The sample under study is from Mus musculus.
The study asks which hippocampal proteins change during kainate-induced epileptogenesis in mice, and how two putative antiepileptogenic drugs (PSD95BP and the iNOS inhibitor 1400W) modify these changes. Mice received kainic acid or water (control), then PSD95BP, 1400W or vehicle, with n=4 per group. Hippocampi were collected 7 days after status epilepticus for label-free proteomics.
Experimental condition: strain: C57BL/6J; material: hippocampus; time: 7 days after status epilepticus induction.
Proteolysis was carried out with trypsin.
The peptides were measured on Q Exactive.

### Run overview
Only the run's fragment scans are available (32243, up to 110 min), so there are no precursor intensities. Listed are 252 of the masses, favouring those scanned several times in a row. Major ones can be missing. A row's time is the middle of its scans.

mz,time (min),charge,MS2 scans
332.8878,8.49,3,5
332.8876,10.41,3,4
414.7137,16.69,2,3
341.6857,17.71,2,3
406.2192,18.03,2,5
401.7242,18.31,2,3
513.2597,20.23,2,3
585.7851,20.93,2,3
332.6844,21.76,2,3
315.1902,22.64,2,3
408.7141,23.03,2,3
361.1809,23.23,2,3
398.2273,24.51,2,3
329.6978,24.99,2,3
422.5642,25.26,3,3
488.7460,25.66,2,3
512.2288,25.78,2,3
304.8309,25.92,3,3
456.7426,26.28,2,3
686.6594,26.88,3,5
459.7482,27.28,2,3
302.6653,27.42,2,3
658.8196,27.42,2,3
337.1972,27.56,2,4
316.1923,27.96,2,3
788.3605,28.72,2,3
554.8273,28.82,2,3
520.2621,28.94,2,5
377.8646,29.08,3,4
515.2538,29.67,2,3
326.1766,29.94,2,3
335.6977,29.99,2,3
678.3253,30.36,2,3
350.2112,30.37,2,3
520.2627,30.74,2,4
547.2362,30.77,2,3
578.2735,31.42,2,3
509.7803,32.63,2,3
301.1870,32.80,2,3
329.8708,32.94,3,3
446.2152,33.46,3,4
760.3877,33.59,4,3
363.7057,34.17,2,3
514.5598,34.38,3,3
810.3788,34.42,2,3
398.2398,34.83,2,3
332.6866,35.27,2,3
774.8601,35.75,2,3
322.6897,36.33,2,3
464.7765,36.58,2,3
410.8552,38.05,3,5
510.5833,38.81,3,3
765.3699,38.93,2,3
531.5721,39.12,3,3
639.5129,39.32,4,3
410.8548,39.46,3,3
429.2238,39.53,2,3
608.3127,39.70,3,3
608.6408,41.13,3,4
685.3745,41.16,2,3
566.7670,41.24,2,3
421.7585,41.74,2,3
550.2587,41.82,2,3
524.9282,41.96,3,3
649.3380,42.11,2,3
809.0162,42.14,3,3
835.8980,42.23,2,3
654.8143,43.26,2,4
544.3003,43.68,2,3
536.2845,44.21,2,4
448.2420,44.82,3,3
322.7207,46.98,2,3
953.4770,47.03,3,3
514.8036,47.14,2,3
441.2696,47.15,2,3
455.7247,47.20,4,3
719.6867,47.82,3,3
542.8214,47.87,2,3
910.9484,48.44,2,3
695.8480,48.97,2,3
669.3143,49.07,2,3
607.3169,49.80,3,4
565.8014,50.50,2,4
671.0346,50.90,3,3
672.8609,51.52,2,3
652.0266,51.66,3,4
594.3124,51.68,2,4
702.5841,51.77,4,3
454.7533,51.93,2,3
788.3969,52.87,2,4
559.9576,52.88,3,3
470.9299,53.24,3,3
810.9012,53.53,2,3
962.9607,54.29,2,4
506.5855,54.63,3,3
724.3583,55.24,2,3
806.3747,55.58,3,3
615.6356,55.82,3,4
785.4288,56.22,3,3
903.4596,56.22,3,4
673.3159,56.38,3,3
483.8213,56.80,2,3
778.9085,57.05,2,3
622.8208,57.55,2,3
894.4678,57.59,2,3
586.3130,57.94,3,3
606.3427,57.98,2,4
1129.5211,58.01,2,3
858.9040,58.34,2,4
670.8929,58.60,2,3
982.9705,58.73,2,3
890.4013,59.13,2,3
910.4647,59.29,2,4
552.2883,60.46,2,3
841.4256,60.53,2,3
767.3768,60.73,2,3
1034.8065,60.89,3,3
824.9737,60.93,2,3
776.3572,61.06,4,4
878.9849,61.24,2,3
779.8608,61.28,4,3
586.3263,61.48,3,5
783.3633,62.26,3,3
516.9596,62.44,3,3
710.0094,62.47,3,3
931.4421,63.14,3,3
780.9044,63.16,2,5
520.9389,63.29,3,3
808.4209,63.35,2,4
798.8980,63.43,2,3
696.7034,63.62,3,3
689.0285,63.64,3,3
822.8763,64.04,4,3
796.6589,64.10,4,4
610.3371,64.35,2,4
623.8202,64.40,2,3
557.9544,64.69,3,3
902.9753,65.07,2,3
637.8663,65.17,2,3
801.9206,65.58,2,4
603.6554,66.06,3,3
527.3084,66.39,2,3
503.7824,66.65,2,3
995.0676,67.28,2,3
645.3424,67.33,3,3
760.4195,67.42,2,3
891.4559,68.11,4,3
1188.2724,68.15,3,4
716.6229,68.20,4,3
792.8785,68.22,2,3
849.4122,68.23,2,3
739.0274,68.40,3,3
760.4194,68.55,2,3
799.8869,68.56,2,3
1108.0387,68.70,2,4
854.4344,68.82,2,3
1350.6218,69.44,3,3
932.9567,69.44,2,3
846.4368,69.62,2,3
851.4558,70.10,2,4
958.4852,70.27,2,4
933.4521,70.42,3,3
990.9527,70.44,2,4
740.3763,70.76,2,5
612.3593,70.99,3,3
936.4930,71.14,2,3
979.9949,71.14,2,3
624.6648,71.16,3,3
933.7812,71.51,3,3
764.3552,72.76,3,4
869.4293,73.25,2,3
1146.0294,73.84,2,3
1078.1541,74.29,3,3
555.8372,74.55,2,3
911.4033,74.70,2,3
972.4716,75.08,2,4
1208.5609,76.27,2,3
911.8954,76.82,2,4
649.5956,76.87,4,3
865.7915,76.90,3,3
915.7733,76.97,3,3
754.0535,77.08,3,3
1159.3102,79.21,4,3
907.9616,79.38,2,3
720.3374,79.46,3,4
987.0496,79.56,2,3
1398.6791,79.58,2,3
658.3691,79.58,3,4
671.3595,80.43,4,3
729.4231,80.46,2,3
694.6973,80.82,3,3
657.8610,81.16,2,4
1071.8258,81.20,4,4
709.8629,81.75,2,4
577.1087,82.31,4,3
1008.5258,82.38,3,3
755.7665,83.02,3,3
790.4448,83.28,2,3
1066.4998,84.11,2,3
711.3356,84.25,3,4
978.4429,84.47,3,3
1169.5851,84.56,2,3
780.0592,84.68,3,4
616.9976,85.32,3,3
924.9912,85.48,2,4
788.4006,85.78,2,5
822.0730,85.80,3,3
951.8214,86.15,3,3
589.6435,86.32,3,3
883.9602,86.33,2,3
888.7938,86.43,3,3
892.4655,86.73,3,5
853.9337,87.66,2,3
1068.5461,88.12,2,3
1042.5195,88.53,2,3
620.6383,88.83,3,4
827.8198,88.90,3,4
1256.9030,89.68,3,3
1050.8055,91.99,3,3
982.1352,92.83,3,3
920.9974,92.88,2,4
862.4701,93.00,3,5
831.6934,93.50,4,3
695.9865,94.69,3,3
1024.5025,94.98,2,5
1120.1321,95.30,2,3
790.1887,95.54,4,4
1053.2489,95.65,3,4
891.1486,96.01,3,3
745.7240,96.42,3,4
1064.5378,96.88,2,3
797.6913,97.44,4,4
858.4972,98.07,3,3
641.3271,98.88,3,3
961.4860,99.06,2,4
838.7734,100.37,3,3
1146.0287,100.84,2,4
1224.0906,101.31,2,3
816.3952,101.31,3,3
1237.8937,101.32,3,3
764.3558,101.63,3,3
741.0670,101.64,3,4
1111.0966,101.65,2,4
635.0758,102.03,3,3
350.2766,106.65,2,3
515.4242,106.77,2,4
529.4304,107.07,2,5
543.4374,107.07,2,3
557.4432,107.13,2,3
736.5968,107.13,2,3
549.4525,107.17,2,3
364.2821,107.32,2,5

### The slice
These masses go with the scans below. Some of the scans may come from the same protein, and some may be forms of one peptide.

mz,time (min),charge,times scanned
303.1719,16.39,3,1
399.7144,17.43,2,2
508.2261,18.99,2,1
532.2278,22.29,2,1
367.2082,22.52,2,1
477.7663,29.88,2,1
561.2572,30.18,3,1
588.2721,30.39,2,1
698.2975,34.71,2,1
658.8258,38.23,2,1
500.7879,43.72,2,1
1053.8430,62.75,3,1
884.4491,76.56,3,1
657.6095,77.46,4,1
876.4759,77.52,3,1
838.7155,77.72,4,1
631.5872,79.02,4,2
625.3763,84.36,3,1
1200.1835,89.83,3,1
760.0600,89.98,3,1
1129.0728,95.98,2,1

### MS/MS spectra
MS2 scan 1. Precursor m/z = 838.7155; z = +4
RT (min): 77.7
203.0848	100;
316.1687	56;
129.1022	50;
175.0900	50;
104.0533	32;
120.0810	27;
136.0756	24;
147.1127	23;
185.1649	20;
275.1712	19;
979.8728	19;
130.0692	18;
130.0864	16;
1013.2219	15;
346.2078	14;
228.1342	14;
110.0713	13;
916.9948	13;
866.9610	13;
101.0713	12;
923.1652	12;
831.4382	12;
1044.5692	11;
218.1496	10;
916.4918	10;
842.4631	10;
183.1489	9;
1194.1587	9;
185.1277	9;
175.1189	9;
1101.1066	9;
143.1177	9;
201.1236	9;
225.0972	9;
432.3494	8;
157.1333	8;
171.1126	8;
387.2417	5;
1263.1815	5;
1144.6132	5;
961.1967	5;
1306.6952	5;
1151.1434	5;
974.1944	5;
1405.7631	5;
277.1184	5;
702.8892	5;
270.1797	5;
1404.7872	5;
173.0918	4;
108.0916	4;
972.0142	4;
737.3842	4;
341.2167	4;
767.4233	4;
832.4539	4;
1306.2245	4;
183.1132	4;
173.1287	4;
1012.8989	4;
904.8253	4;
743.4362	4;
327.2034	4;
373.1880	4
Peptide: MALVGLGVSHSVLKQVAEQFLNMRGGLGLAGAK
Conf.: confident, 99%
Protein: Cytochrome b-c1 complex subunit 2, mitochondrial (Uqcrc2, Q9DB77)
Fragment ions:
101.0713,Q immonium
104.0533,M immonium
110.0713,H immonium
120.0810,F immonium
129.1022,y(1)-H2O
130.0864,y(1)-NH3
143.1177,int(GL-CO)
147.1127,y(1)
157.1333,int(AL-CO)
171.1126,int(GL)
175.0900,a(2)
185.1277,int(AL)
201.1236,y(2)-NH3
203.0848,b(2)
218.1496,y(2)
225.0972,int(SH)
228.1342,int(QV)
270.1797,int(LVG)
275.1712,y(3)
316.1687,b(3)
327.2034,int(VGLG)
341.2167,int(ALVG)
346.2078,y(4)
702.8892,y(14) 2+
743.4362,y(9)
767.4233,y(22) 3+
831.4382,y(16) 2+
866.9610,y(17) 2+
916.4918,y(18) 2+
916.9948,y(18) 2+ M+1
923.1652,y(27) 3+
972.0142,y(19)-NH3 2+
979.8728,y(29) 3+
1012.8989,y(30) 3+
1044.5692,y(20) 2+
1101.1066,y(21) 2+
1144.6132,y(12)
1194.1587,y(23) 2+
1306.2245,y(25) 2+
1404.7872,y(14)

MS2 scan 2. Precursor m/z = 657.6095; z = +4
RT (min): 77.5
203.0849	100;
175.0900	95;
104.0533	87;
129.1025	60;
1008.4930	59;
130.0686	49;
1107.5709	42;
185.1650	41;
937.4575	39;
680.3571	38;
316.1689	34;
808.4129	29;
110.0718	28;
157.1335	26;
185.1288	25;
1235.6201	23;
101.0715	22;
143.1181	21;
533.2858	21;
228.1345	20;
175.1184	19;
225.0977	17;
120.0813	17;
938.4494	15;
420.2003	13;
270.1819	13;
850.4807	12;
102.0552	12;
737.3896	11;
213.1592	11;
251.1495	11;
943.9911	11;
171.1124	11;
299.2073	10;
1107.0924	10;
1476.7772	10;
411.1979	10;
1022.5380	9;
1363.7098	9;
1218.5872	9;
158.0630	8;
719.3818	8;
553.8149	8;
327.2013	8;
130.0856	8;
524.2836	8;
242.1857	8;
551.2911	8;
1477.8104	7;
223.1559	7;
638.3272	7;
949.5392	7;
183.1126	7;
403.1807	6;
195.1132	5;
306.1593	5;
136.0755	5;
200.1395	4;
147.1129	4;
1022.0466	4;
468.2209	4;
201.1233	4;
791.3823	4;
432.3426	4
Compared with scan 1, this peptide measures about 724.42 Da lighter. Shared peaks include scan 1's b(2) and b(3). Moved by the same mass, divided by the ion's charge: scan 1's y(12) to 420.2003 (y(3) here), y(14) to 680.3571 (y(5) here), y(25) 2+ to 943.9911 (y(16) 2+ here).
Peptide: MALVGLGVSHSVLKQVAEQFLNMR
Conf.: confident, 99%
Protein: Cytochrome b-c1 complex subunit 2, mitochondrial (Uqcrc2, Q9DB77)
Fragment ions:
101.0715,Q immonium
102.0552,E immonium
104.0533,M immonium
110.0718,H immonium
120.0813,F immonium
143.1181,int(GL-CO)
157.1335,int(AL-CO)
171.1124,int(GL)
175.0900,a(2)
175.1184,y(1)
185.1288,int(AL)
185.1650,int(LV-CO)
200.1395,int(QV-CO)
203.0849,b(2)
213.1592,int(LV)
225.0977,int(SH)
228.1345,int(QV)
242.1857,int(LK)
270.1819,int(LVG)
306.1593,y(2)
316.1689,b(3)
327.2013,int(VGLG)
403.1807,y(3)-NH3
411.1979,int(VSHS)
420.2003,y(3)
533.2858,y(4)
680.3571,y(5)
719.3818,y(19) 3+
791.3823,y(6)-NH3
808.4129,y(6)
937.4575,y(7)
943.9911,y(16) 2+
1008.4930,y(8)
1022.0466,y(18) 2+
1107.0924,y(20) 2+
1107.5709,y(9)
1218.5872,y(10)-NH3
1235.6201,y(10)
1363.7098,y(11)
1476.7772,y(12)

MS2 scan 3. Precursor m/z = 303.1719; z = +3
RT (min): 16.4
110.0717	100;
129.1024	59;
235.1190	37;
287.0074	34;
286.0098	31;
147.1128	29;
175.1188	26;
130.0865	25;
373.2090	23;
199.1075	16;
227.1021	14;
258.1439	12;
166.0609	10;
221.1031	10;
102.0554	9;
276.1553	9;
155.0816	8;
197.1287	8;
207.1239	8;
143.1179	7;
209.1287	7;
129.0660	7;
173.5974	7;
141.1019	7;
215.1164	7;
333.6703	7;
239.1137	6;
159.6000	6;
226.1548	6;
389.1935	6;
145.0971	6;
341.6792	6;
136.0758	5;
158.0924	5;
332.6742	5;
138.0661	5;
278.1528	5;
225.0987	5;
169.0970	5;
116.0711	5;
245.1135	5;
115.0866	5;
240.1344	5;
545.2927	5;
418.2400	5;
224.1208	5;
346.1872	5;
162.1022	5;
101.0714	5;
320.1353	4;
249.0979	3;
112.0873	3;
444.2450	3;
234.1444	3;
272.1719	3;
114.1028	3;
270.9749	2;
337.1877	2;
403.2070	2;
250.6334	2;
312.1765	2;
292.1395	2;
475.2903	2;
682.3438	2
Peptide: KPHTAPEK
Conf.: confident, 99%
Protein: Ankyrin-2 (Ank2, Q8C8R3)
Fragment ions:
102.0554,E immonium
110.0717,H immonium
129.1024,y(1)-H2O
130.0865,y(1)-NH3
147.1128,y(1)
173.5974,b(3)-NH3 2+
209.1287,b(2)-NH3
224.1208,b(4)-NH3 2+
226.1548,b(2)
258.1439,y(2)-H2O
276.1553,y(2)
332.6742,y(6)-H2O 2+
341.6792,y(6) 2+
346.1872,b(3)-NH3
373.2090,y(3)
444.2450,y(4)
545.2927,y(5)

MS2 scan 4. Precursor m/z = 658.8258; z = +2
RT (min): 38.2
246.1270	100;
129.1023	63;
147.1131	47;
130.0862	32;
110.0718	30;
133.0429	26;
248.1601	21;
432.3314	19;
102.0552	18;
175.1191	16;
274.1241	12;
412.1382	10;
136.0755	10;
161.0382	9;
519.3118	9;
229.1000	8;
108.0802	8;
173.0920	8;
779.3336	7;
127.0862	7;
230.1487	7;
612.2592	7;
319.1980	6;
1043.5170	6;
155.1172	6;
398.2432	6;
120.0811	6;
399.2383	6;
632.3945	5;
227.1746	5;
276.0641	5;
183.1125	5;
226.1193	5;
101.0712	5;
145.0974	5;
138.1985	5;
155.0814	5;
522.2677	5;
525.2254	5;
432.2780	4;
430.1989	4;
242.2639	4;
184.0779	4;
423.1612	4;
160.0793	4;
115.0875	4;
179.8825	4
Peptide: C[Carbamidomethyl]IC[Carbamidomethyl]NHLSLATK
Conf.: confident, 99%
Protein: Secernin-1 (Scrn1, Q9CZC8)
Fragment ions:
110.0718,H immonium
129.1023,y(1)-H2O
130.0862,y(1)-NH3
133.0429,a(1)
145.0974,int(AT-CO)
147.1131,y(1)
155.0814,int(AT-H2O)
173.0920,int(AT)
230.1487,y(2)-H2O
246.1270,a(2)
248.1601,y(2)
274.1241,b(2)
319.1980,y(3)
412.1382,int(C[Carbamidomethyl]NH)
432.2780,y(4)
519.3118,y(5)
522.2677,y(9) 2+
525.2254,int(IC[Carbamidomethyl]NH)
632.3945,y(6)
1043.5170,y(9)

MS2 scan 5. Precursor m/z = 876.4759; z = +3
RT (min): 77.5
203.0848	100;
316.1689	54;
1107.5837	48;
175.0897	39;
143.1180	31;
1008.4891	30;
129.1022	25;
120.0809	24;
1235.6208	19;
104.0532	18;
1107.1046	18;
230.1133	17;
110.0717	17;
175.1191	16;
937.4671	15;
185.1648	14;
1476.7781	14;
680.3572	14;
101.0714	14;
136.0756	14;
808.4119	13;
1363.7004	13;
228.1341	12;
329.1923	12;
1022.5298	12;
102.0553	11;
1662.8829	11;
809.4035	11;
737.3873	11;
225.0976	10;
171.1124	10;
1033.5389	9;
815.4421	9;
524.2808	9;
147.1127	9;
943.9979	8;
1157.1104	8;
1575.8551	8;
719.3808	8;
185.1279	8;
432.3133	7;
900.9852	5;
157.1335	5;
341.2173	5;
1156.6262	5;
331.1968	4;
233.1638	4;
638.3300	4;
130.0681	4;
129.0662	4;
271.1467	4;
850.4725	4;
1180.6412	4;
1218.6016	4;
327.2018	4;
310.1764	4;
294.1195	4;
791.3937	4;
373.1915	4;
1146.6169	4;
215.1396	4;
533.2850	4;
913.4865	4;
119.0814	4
The same neutral mass as scan 2, at another charge and at about the same time. The peaks in common include that scan's y(6), y(7), y(8), y(10), y(11), y(12), y(16) 2+ and y(20) 2+.
Peptide: MALVGLGVSHSVLKQVAEQFLNMR
Conf.: confident, 99%
Protein: Cytochrome b-c1 complex subunit 2, mitochondrial (Uqcrc2, Q9DB77)
Fragment ions:
101.0714,Q immonium
102.0553,E immonium
104.0532,M immonium
110.0717,H immonium
120.0809,F immonium
143.1180,int(GL-CO)
157.1335,int(AL-CO)
171.1124,int(GL)
175.0897,a(2)
175.1191,y(1)
185.1279,int(AL)
203.0848,b(2)
225.0976,int(SH)
228.1341,int(QV)
316.1689,b(3)
327.2018,int(VGLG)
341.2173,int(ALVG)
533.2850,y(4)
680.3572,y(5)
791.3937,y(6)-NH3
808.4119,y(6)
937.4671,y(7)
943.9979,y(16) 2+
1008.4891,y(8)
1107.1046,y(20) 2+
1156.6262,y(21) 2+
1218.6016,y(10)-NH3
1235.6208,y(10)
1363.7004,y(11)
1476.7781,y(12)
1575.8551,y(13)
1662.8829,y(14)

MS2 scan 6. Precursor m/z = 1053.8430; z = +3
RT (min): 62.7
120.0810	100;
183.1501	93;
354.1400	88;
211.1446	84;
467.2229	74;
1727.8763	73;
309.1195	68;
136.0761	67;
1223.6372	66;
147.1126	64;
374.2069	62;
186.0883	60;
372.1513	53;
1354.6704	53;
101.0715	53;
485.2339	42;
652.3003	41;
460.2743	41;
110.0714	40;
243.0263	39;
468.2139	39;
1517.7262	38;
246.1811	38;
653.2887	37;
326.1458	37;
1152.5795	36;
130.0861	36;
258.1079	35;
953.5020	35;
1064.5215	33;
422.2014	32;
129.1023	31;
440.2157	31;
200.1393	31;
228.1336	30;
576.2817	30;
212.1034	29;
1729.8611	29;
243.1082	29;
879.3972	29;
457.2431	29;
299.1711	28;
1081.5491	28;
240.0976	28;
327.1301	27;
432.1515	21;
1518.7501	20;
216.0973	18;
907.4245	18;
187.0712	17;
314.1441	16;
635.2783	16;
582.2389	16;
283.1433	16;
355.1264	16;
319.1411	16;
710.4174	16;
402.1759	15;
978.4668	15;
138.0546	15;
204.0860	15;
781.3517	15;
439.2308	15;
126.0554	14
Peptide: EGANINAQSQNGFTPLYMAAQENHIDVVK
Conf.: confident, 99%
Protein: Ankyrin-2 (Ank2, Q8C8R3)
Fragment ions:
101.0715,Q immonium
110.0714,H immonium
120.0810,F immonium
129.1023,y(1)-H2O
130.0861,y(1)-NH3
136.0761,Y immonium
147.1126,y(1)
183.1501,int(PL-CO)
186.0883,int(AN)
187.0712,b(2)
200.1393,int(NI-CO)
211.1446,int(PL)
216.0973,int(QS)
228.1336,int(NI)
240.0976,b(3)-H2O
243.1082,int(QN)
246.1811,y(2)
258.1079,b(3)
299.1711,int(ANI)
314.1441,int(NAQ)
319.1411,int(NGF)
354.1400,b(4)-H2O
355.1264,b(4)-NH3
372.1513,b(4)
374.2069,int(PLY)
460.2743,y(4)
467.2229,b(5)-H2O
468.2139,b(5)-NH3
485.2339,b(5)
576.2817,int(PLYMA)
652.3003,b(7)-H2O
653.2887,b(7)-NH3
710.4174,y(6)
781.3517,b(8)-NH3
953.5020,y(8)
1064.5215,y(9)-NH3
1081.5491,y(9)
1223.6372,y(11)
1354.6704,y(12)
1517.7262,y(13)
1727.8763,y(15)

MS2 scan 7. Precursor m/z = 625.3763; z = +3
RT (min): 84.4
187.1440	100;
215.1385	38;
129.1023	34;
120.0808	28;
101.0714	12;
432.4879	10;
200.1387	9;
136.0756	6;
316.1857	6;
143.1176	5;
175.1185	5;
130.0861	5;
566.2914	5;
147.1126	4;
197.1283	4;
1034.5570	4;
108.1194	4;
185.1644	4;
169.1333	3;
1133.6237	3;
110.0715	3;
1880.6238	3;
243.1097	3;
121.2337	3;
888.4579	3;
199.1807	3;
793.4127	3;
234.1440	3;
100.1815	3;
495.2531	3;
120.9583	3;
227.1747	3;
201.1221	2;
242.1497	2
Peptide: TLTLIAKVIQNLANFSK
Conf.: confident, 99%
Protein: Ras/Rap GTPase-activating protein SynGAP (Syngap1, F6SEU4)
Fragment ions:
101.0714,Q immonium
120.0808,F immonium
129.1023,y(1)-H2O
130.0861,y(1)-NH3
147.1126,y(1)
187.1440,a(2)
197.1283,b(2)-H2O
199.1807,int(LI-CO)
200.1387,int(AK)
215.1385,b(2)
227.1747,int(LI)
234.1440,y(2)
242.1497,int(IQ)
243.1097,int(QN)
316.1857,b(3)
495.2531,y(4)
566.2914,y(5)
793.4127,y(7)
1034.5570,y(9)
1133.6237,y(10)

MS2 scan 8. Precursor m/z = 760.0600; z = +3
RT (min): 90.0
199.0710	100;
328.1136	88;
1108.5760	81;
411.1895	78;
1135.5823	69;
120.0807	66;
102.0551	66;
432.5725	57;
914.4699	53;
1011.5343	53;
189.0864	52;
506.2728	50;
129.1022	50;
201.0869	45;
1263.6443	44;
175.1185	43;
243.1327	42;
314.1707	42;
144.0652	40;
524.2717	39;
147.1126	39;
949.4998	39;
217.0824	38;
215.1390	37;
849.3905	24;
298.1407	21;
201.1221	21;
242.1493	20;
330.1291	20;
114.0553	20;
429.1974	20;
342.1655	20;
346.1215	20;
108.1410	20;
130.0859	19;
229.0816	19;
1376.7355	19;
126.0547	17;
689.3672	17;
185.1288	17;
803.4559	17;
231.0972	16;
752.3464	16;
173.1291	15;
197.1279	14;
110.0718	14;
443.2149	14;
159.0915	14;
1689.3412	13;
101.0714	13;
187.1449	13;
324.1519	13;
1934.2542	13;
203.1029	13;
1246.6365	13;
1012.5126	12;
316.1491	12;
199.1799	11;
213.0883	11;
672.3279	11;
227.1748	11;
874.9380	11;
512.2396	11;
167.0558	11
Peptide: [Acetyl]-ADLSLVDALTEPPPEIEGEIK
Conf.: probable, 90%
Protein: Microtubule-associated protein 4 (Map4, P27546)
Fragment ions:
102.0551,E immonium
114.0553,b(1)
129.1022,y(1)-H2O
130.0859,y(1)-NH3
147.1126,y(1)
201.0869,a(2)
229.0816,b(2)
298.1407,int(DLS-H2O)
314.1707,a(3)
316.1491,int(DLS)
324.1519,b(3)-H2O
342.1655,b(3)
411.1895,b(4)-H2O
429.1974,b(4)
506.2728,y(9) 2+
524.2717,b(5)-H2O
1011.5343,y(9)

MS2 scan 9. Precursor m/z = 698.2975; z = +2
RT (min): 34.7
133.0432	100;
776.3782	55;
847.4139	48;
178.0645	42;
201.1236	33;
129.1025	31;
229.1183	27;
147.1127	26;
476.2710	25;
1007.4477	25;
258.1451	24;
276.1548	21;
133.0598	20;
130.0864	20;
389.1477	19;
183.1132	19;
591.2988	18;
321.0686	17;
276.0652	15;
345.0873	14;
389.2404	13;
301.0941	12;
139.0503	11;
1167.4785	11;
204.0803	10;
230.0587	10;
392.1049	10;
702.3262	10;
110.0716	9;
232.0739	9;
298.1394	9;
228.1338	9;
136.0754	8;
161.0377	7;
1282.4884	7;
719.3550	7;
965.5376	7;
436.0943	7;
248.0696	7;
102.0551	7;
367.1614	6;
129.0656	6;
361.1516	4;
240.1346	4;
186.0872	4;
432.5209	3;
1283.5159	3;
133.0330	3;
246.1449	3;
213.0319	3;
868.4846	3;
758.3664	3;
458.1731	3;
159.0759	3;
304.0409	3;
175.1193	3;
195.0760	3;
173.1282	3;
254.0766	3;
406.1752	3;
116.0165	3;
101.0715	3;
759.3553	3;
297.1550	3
Peptide: LDC[Carbamidomethyl]C[Carbamidomethyl]AGQDSLEK
Conf.: confident, 99%
Protein: Secernin-1 (Scrn1, Q9CZC8)
Fragment ions:
101.0715,Q immonium
102.0551,E immonium
129.0656,int(AG)
129.1025,y(1)-H2O
130.0864,y(1)-NH3
133.0432,C(cam) immonium
147.1127,y(1)
186.0872,int(GQ)
201.1236,a(2)
204.0803,int(C[Carbamidomethyl]A-CO)
229.1183,b(2)
232.0739,int(C[Carbamidomethyl]A)
248.0696,int(DC[Carbamidomethyl]-CO)
258.1451,y(2)-H2O
276.0652,int(DC[Carbamidomethyl])
276.1548,y(2)
321.0686,int(C[Carbamidomethyl]C[Carbamidomethyl])
361.1516,a(3)
389.1477,b(3)
389.2404,y(3)
392.1049,int(C[Carbamidomethyl]C[Carbamidomethyl]A)
436.0943,int(DC[Carbamidomethyl]C[Carbamidomethyl])
476.2710,y(4)
591.2988,y(5)
702.3262,y(6)-NH3
719.3550,y(6)
758.3664,y(7)-H2O
759.3553,y(7)-NH3
776.3782,y(7)
847.4139,y(8)
1007.4477,y(9)
1167.4785,y(10)
1282.4884,y(11)

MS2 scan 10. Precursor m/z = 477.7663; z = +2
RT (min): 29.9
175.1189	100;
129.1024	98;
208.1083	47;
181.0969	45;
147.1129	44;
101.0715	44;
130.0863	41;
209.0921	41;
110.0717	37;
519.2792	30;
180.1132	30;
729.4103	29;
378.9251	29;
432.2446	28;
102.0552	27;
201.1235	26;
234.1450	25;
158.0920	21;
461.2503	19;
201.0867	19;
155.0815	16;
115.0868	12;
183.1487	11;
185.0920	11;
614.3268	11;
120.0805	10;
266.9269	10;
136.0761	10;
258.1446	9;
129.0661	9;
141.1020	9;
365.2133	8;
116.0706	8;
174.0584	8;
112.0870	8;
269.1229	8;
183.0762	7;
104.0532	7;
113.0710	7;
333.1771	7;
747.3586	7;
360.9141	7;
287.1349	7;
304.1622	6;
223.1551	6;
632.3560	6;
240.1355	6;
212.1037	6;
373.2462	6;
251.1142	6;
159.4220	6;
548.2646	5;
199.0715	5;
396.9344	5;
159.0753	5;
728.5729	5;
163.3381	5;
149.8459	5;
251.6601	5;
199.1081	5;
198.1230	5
Peptide: QPPISPTSK
Conf.: confident, 99%
Protein: Ankyrin-2 (Ank2, Q8C8R3)
Fragment ions:
101.0715,a(1)
129.1024,y(1)-H2O
130.0863,y(1)-NH3
147.1129,y(1)
198.1230,a(2)
208.1083,b(2)-H2O
209.0921,b(2)-NH3
234.1450,y(2)
365.2133,y(7) 2+
432.2446,y(4)
519.2792,y(5)
632.3560,y(6)
729.4103,y(7)

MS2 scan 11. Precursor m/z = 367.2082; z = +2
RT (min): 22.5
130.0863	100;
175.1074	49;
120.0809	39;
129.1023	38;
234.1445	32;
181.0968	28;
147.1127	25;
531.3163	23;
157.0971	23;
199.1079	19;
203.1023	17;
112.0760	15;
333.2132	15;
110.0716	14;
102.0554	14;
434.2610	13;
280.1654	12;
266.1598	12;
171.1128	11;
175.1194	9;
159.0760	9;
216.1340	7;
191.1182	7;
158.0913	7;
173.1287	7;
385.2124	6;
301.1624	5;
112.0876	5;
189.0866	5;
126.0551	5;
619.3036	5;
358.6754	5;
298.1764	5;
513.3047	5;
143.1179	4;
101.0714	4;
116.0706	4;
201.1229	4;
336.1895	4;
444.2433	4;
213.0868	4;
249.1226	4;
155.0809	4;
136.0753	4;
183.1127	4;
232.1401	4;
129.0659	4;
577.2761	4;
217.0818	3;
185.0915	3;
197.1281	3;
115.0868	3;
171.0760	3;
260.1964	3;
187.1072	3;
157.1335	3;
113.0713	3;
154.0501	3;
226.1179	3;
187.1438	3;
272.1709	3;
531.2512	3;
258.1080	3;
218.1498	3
Peptide: TTPTVSK
Conf.: confident, 99%
Protein: Microtubule-associated protein 4 (Map4, P27546)
Fragment ions:
129.1023,y(1)-H2O
130.0863,y(1)-NH3
147.1127,y(1)
171.1128,int(TP-CO)
173.1287,int(TV-CO)
175.1074,a(2)
181.0968,int(TP-H2O)
183.1127,int(TV-H2O)
185.0915,b(2)-H2O
187.1072,int(VS)
199.1079,int(TP)
201.1229,int(TV)
203.1023,b(2)
216.1340,y(2)-H2O
234.1445,y(2)
266.1598,y(5) 2+
280.1654,int(PTV-H2O)
298.1764,int(PTV)
333.2132,y(3)
434.2610,y(4)
513.3047,y(5)-H2O
531.3163,y(5)

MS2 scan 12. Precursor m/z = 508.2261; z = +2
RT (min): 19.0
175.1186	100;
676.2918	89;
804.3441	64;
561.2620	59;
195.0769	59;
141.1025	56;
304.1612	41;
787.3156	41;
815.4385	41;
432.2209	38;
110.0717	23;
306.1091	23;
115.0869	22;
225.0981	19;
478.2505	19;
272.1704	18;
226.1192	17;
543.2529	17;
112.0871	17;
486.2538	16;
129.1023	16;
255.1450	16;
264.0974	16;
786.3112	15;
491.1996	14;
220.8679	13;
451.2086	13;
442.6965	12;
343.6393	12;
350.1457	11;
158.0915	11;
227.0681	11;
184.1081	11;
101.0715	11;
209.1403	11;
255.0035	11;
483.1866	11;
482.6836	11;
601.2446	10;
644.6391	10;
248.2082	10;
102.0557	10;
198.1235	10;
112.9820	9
Peptide: NPQDEQER
Conf.: confident, 99%
Protein: a variant or close relative of Ankyrin-2 (Ank2, Q8C8R3)
Fragment ions:
101.0715,Q immonium
102.0557,E immonium
112.0871,R-NH3 immonium
158.0915,y(1)-NH3
175.1186,y(1)
184.1081,a(2)
195.0769,b(2)-NH3
198.1235,int(PQ-CO)
226.1192,int(PQ)
304.1612,y(2)
432.2209,y(3)
442.6965,y(7)-NH3 2+
451.2086,y(7) 2+
543.2529,y(4)-H2O
561.2620,y(4)
676.2918,y(5)
787.3156,y(6)-NH3
804.3441,y(6)

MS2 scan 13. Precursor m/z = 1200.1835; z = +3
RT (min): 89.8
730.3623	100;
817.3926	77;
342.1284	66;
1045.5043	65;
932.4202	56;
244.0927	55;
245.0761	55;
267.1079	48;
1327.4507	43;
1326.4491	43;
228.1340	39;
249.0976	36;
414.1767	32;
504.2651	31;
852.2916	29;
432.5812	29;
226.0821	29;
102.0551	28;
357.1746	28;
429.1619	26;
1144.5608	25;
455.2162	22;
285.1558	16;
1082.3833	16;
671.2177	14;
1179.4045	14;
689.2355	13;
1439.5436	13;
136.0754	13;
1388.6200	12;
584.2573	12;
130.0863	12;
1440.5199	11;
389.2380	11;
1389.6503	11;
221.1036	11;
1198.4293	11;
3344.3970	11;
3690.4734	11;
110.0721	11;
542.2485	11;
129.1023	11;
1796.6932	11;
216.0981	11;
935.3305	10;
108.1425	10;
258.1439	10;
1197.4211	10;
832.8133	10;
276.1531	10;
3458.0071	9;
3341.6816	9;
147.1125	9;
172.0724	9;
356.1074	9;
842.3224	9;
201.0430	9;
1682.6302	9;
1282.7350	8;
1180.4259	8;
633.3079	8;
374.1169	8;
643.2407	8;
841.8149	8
Peptide: EHFC[Carbamidomethyl]DYTEDELNEILNGMDEVLDSPEDLEK
Conf.: confident, 99%
Protein: Ankyrin-2 (Ank2, Q8C8R3)
Fragment ions:
102.0551,a(1)
110.0721,H immonium
129.1023,y(1)-H2O
130.0863,y(1)-NH3
136.0754,Y immonium
147.1125,y(1)
172.0724,int(NG)
216.0981,int(NE-CO)
226.0821,int(NE-H2O)
228.1340,int(LN)
244.0927,int(NE)
245.0761,int(ED)
249.0976,b(2)-H2O
258.1439,y(2)-H2O
267.1079,b(2)
276.1531,y(2)
285.1558,int(LNG)
342.1284,int(PED)
356.1074,int(EDE-H2O)
357.1746,y(6)-NH3 2+
374.1169,int(EDE)
389.2380,y(3)
414.1767,b(3)
429.1619,int(DSPE)
455.2162,int(PEDL)
504.2651,y(4)
584.2573,int(PEDLE)
633.3079,y(5)
671.2177,b(5)-H2O
689.2355,b(5)
730.3623,y(6)
817.3926,y(7)
832.8133,b(13)-H2O 2+
841.8149,b(13) 2+
842.3224,b(13) 2+ M+1
852.2916,b(6)
932.4202,y(8)
935.3305,b(7)-H2O
1045.5043,y(9)
1082.3833,b(8)
1144.5608,y(10)
1179.4045,b(9)-H2O
1197.4211,b(9)
1198.4293,b(9) M+1
1326.4491,b(10)
1327.4507,b(10) M+1
1388.6200,y(12)
1439.5436,b(11)
1682.6302,b(13)

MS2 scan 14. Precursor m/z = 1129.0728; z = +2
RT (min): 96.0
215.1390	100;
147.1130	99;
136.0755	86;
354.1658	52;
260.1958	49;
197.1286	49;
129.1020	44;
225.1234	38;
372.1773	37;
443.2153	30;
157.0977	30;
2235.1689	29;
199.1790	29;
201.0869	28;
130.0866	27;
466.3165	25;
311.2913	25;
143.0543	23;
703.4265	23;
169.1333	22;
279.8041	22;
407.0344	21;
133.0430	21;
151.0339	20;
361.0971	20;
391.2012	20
Peptide: not identified

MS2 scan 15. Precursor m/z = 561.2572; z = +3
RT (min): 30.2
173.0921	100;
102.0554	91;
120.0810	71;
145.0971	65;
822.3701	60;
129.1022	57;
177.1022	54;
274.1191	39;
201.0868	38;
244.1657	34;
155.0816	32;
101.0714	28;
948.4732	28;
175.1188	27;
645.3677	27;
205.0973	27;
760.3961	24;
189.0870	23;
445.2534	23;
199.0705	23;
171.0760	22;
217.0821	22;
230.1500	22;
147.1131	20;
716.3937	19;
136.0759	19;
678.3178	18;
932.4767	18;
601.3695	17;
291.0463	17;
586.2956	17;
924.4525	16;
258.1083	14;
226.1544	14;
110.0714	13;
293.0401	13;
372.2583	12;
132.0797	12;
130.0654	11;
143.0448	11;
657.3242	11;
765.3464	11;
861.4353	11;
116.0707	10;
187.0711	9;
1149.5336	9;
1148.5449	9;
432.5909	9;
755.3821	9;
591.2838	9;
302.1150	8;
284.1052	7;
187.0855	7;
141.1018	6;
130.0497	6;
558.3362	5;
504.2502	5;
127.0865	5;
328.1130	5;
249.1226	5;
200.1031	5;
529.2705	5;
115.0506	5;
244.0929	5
Peptide: AEGFESESEDGATKPK
Conf.: confident, 99%
Protein: Ankyrin-2 (Ank2, Q8C8R3)
Fragment ions:
102.0554,E immonium
120.0810,F immonium
129.1022,y(1)-H2O
147.1131,y(1)
173.0921,a(2)
201.0868,b(2)
226.1544,y(2)-H2O
244.0929,int(DGA)
244.1657,y(2)
258.1083,b(3)
372.2583,y(3)
601.3695,y(6)
716.3937,y(7)
932.4767,y(9)
1148.5449,y(11)
Another precursor seems to contribute: DWGSSSGSQGR, 2+, precursor 562.24. Ions: y(1) 175.1188, b(2) 302.1150, y(5) 504.2502, y(6) 591.2838, y(7) 678.3178, y(8) 765.3464, y(9) 822.3701

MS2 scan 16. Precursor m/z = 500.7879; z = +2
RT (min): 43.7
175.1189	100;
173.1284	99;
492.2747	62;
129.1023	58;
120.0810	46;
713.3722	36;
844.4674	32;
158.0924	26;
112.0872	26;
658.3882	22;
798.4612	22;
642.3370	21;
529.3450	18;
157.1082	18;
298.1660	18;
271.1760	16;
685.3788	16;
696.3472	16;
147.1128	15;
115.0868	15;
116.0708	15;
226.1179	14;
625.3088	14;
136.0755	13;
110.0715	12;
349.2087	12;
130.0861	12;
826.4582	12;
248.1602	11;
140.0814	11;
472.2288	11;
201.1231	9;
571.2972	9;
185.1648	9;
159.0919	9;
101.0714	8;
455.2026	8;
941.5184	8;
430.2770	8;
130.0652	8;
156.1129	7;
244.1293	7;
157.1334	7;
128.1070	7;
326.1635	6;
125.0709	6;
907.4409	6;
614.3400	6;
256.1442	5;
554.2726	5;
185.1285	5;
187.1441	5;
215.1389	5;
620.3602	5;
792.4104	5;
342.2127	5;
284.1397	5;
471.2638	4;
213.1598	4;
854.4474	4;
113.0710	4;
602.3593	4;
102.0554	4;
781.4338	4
Peptide: RWEVAALR
Conf.: confident, 99%
Protein: Cytochrome b-c1 complex subunit 2, mitochondrial (Uqcrc2, Q9DB77)
Fragment ions:
102.0554,E immonium
112.0872,R-NH3 immonium
157.1082,y(1)-H2O
157.1334,int(AL-CO)
158.0924,y(1)-NH3
159.0919,W immonium
175.1189,y(1)
185.1285,int(AL)
271.1760,y(2)-NH3
326.1635,b(2)-NH3
342.2127,y(3)-NH3
430.2770,y(4)
455.2026,b(3)-NH3
472.2288,b(3)
492.2747,prec-NH3 2+
529.3450,y(5)
554.2726,b(4)-NH3
571.2972,b(4)
614.3400,a(5)
625.3088,b(5)-NH3
642.3370,b(5)
658.3882,y(6)
685.3788,a(6)
696.3472,b(6)-NH3
713.3722,b(6)
798.4612,a(7)
826.4582,b(7)
844.4674,y(7)

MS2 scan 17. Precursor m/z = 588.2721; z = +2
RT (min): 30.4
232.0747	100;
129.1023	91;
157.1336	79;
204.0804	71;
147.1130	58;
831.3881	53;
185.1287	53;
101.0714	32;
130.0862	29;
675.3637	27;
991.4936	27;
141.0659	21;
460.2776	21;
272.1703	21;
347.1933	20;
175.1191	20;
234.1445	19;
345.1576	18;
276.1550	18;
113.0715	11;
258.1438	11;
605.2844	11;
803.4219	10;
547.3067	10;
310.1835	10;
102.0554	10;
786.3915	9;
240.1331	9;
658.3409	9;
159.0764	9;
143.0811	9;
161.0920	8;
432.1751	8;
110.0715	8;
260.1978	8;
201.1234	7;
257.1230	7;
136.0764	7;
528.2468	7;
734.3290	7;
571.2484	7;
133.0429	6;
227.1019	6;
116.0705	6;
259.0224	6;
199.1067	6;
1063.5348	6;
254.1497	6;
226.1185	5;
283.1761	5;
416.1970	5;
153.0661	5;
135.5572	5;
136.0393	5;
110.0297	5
Peptide: C[Carbamidomethyl]AIPEGNESAK
Conf.: confident, 99%
Protein: Ankyrin-2 (Ank2, Q8C8R3)
Fragment ions:
102.0554,E immonium
129.1023,y(1)-H2O
130.0862,y(1)-NH3
133.0429,a(1)
147.1130,y(1)
201.1234,y(2)-NH3
204.0804,a(2)
232.0747,b(2)
345.1576,b(3)
416.1970,y(8) 2+
571.2484,b(5)
605.2844,y(6)
734.3290,y(7)
831.3881,y(8)
Another precursor seems to contribute: LASTQQSLAEK, 2+, precursor 588.32. Ions: b(2) 185.1287, y(2) 276.1550, y(3) 347.1933, y(4) 460.2776, y(5) 547.3067, y(6) 675.3637, y(7) 803.4219

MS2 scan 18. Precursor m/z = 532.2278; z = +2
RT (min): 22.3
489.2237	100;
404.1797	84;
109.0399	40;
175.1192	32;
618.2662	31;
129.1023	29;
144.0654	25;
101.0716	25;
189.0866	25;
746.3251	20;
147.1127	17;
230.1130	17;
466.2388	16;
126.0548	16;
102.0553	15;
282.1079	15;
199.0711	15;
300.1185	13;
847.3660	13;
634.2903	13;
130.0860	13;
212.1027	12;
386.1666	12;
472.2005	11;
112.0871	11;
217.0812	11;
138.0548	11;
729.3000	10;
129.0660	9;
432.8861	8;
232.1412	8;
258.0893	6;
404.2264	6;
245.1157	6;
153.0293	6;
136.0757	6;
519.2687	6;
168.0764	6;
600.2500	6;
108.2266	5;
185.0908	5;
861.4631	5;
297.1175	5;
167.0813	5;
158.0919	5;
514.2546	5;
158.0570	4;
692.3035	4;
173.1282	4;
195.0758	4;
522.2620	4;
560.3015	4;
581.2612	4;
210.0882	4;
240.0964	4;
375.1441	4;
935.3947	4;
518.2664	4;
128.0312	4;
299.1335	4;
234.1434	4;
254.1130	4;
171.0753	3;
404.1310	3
Peptide: DTTQEPC[Carbamidomethyl]GR
Conf.: confident, 99%
Protein: Ankyrin-2 (Ank2, Q8C8R3)
Fragment ions:
101.0716,Q immonium
102.0553,E immonium
112.0871,R-NH3 immonium
158.0919,y(1)-NH3
175.1192,y(1)
189.0866,a(2)
199.0711,b(2)-H2O
217.0812,b(2)
232.1412,y(2)
245.1157,y(4) 2+
300.1185,b(3)-H2O
375.1441,y(3)-NH3
472.2005,y(4)-NH3
489.2237,y(4)
600.2500,y(5)-H2O
618.2662,y(5)
729.3000,y(6)-NH3
746.3251,y(6)
847.3660,y(7)

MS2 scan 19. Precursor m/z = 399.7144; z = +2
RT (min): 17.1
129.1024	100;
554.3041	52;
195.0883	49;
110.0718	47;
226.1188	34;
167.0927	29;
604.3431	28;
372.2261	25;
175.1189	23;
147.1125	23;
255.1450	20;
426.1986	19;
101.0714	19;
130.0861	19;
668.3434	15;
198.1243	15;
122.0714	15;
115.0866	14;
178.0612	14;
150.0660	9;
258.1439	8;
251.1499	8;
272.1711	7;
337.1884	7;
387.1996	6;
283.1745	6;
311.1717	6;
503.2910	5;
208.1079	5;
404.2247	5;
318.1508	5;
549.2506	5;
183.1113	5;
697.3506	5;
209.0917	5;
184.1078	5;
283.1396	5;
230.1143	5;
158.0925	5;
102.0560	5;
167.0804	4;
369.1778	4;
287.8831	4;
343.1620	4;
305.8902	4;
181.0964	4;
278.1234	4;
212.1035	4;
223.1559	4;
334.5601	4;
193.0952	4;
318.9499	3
Peptide: GHTVTQR
Conf.: probable, 90%
Protein: Ankyrin-2 (Ank2, Q8C8R3)
Fragment ions:
101.0714,Q immonium
110.0718,H immonium
158.0925,y(1)-NH3
167.0927,a(2)
175.1189,y(1)
195.0883,b(2)
278.1234,b(3)-H2O
387.1996,y(3)-NH3
404.2247,y(3)
503.2910,y(4)
604.3431,y(5)

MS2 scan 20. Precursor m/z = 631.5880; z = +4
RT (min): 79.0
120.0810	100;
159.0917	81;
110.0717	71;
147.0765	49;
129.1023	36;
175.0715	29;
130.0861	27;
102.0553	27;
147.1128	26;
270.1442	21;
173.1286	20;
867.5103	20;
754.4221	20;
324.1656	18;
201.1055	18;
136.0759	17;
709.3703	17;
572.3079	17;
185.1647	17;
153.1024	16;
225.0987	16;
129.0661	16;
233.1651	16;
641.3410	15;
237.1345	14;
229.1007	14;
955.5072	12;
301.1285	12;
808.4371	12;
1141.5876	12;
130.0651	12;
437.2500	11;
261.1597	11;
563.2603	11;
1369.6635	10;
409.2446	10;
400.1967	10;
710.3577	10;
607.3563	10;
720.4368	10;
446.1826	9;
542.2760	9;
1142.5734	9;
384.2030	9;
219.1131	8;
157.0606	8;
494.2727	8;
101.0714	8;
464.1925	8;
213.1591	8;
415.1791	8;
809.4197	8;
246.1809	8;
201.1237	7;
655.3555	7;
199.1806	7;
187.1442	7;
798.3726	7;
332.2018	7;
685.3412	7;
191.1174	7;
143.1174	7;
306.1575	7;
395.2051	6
Peptide: SSLFAVSHVLIPMWFVHYYVK
Conf.: confident, 99%
Protein: NADH dehydrogenase [ubiquinone] 1 beta subcomplex subunit 6 (Ndufb6, Q3UIU2)
Fragment ions:
110.0717,H immonium
120.0810,F immonium
129.1023,y(1)-H2O
130.0861,y(1)-NH3
136.0759,Y immonium
147.0765,a(2)
147.1128,y(1)
157.0606,b(2)-H2O
159.0917,W immonium
173.1286,int(SL-CO)
175.0715,b(2)
185.1647,int(VL-CO)
191.1174,int(FA-CO)
201.1055,int(PM-CO)
201.1237,int(SL)
213.1591,int(VL)
219.1131,int(FA)
225.0987,int(SH)
229.1007,int(PM)
233.1651,int(LF-CO)
237.1345,int(HV)
246.1809,y(2)
261.1597,int(LF)
270.1442,b(3)-H2O
301.1285,int(HY)
306.1575,int(VSH-H2O)
324.1656,int(VSH)
384.2030,int(FVH)
395.2051,int(AVSH)
400.1967,int(VHY)
409.2446,y(3)
415.1791,int(PMW)
437.2500,int(SHVL)
464.1925,int(HYY)
563.2603,int(VHYY)
572.3079,y(4)
685.3412,y(10) 2+
709.3703,y(5)
798.3726,int(PMWFVH)
808.4371,y(6)
955.5072,y(7)
1141.5876,y(8)

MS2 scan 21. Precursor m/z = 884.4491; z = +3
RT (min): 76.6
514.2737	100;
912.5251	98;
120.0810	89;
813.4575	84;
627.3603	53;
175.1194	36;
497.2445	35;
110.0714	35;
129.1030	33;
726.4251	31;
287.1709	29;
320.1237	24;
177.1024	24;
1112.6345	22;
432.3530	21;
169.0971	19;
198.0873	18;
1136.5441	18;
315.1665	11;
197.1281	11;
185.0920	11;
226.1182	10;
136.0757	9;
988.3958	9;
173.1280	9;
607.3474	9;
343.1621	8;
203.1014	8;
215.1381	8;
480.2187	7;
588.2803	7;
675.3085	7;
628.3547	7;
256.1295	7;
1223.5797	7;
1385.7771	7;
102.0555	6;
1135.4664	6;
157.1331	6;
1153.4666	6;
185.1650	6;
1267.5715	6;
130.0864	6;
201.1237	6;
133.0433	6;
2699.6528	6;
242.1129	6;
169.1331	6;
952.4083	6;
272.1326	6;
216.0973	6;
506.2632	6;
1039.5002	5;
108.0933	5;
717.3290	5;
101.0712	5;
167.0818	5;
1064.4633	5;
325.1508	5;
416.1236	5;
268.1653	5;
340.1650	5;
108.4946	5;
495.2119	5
Peptide: ASGVC[Carbamidomethyl]IDSESFLTTASIVSVLPQNR
Conf.: confident, 99%
Protein: Secernin-1 (Scrn1, Q9CZC8)
Fragment ions:
101.0712,Q immonium
102.0555,E immonium
120.0810,F immonium
133.0433,C(cam) immonium
173.1280,int(SI-CO)
175.1194,y(1)
185.0920,int(TT-H2O)
197.1281,int(LT-H2O)
198.0873,b(3)-H2O
201.1237,int(SI)
203.1014,int(TT)
215.1381,int(LT)
216.0973,b(3)
226.1182,int(PQ)
272.1326,y(2)-NH3
287.1709,a(4)
315.1665,b(4)
497.2445,y(4)-NH3
514.2737,y(4)
588.2803,b(6)
627.3603,y(5)
726.4251,y(6)
813.4575,y(7)
912.5251,y(8)
988.3958,b(10)-H2O
1112.6345,y(10)
1135.4664,b(11)-H2O
1385.7771,y(13)

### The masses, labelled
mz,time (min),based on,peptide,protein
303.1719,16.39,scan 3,KPHTAPEK,Ank2
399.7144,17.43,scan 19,GHTVTQR,Ank2
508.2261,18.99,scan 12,NPQDEQER,a variant or close relative of Ank2
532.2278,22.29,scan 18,DTTQEPC[Carbamidomethyl]GR,Ank2
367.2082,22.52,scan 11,TTPTVSK,Map4
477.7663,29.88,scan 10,QPPISPTSK,Ank2
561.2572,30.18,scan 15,AEGFESESEDGATKPK,Ank2
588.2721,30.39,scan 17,C[Carbamidomethyl]AIPEGNESAK,Ank2
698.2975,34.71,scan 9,LDC[Carbamidomethyl]C[Carbamidomethyl]AGQDSLEK,Scrn1
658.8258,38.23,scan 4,C[Carbamidomethyl]IC[Carbamidomethyl]NHLSLATK,Scrn1
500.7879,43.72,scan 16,RWEVAALR,Uqcrc2
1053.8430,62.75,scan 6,EGANINAQSQNGFTPLYMAAQENHIDVVK,Ank2
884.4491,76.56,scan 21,ASGVC[Carbamidomethyl]IDSESFLTTASIVSVLPQNR,Scrn1
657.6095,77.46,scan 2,MALVGLGVSHSVLKQVAEQFLNMR,Uqcrc2
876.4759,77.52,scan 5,MALVGLGVSHSVLKQVAEQFLNMR,Uqcrc2
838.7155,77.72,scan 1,MALVGLGVSHSVLKQVAEQFLNMRGGLGLAGAK,Uqcrc2
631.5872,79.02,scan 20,SSLFAVSHVLIPMWFVHYYVK,Ndufb6
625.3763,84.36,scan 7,TLTLIAKVIQNLANFSK,Syngap1
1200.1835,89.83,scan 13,EHFC[Carbamidomethyl]DYTEDELNEILNGMDEVLDSPEDLEK,Ank2
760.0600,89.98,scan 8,[Acetyl]-ADLSLVDALTEPPPEIEGEIK,Map4
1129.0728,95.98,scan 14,unknown,-

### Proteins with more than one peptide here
- Scans 1, 2, 5 and 16: 3 peptides of Cytochrome b-c1 complex subunit 2, mitochondrial (Uqcrc2, Q9DB77). These scans cover residues 148-155 and 218-250 of its 453 residues.
- Scans 3, 6, 10, 12, 13, 15, 17, 18 and 19: 9 peptides of Ankyrin-2 (Ank2, Q8C8R3) or of its close relatives.
- Scans 4, 9 and 21: 3 peptides of Secernin-1 (Scrn1, Q9CZC8). These scans cover residues 186-196, 233-244 and 262-286 of its 414 residues.
- Scans 8 and 11: 2 peptides of Microtubule-associated protein 4 (Map4, P27546). These scans cover residues 2-22 and 776-782 of its 1125 residues.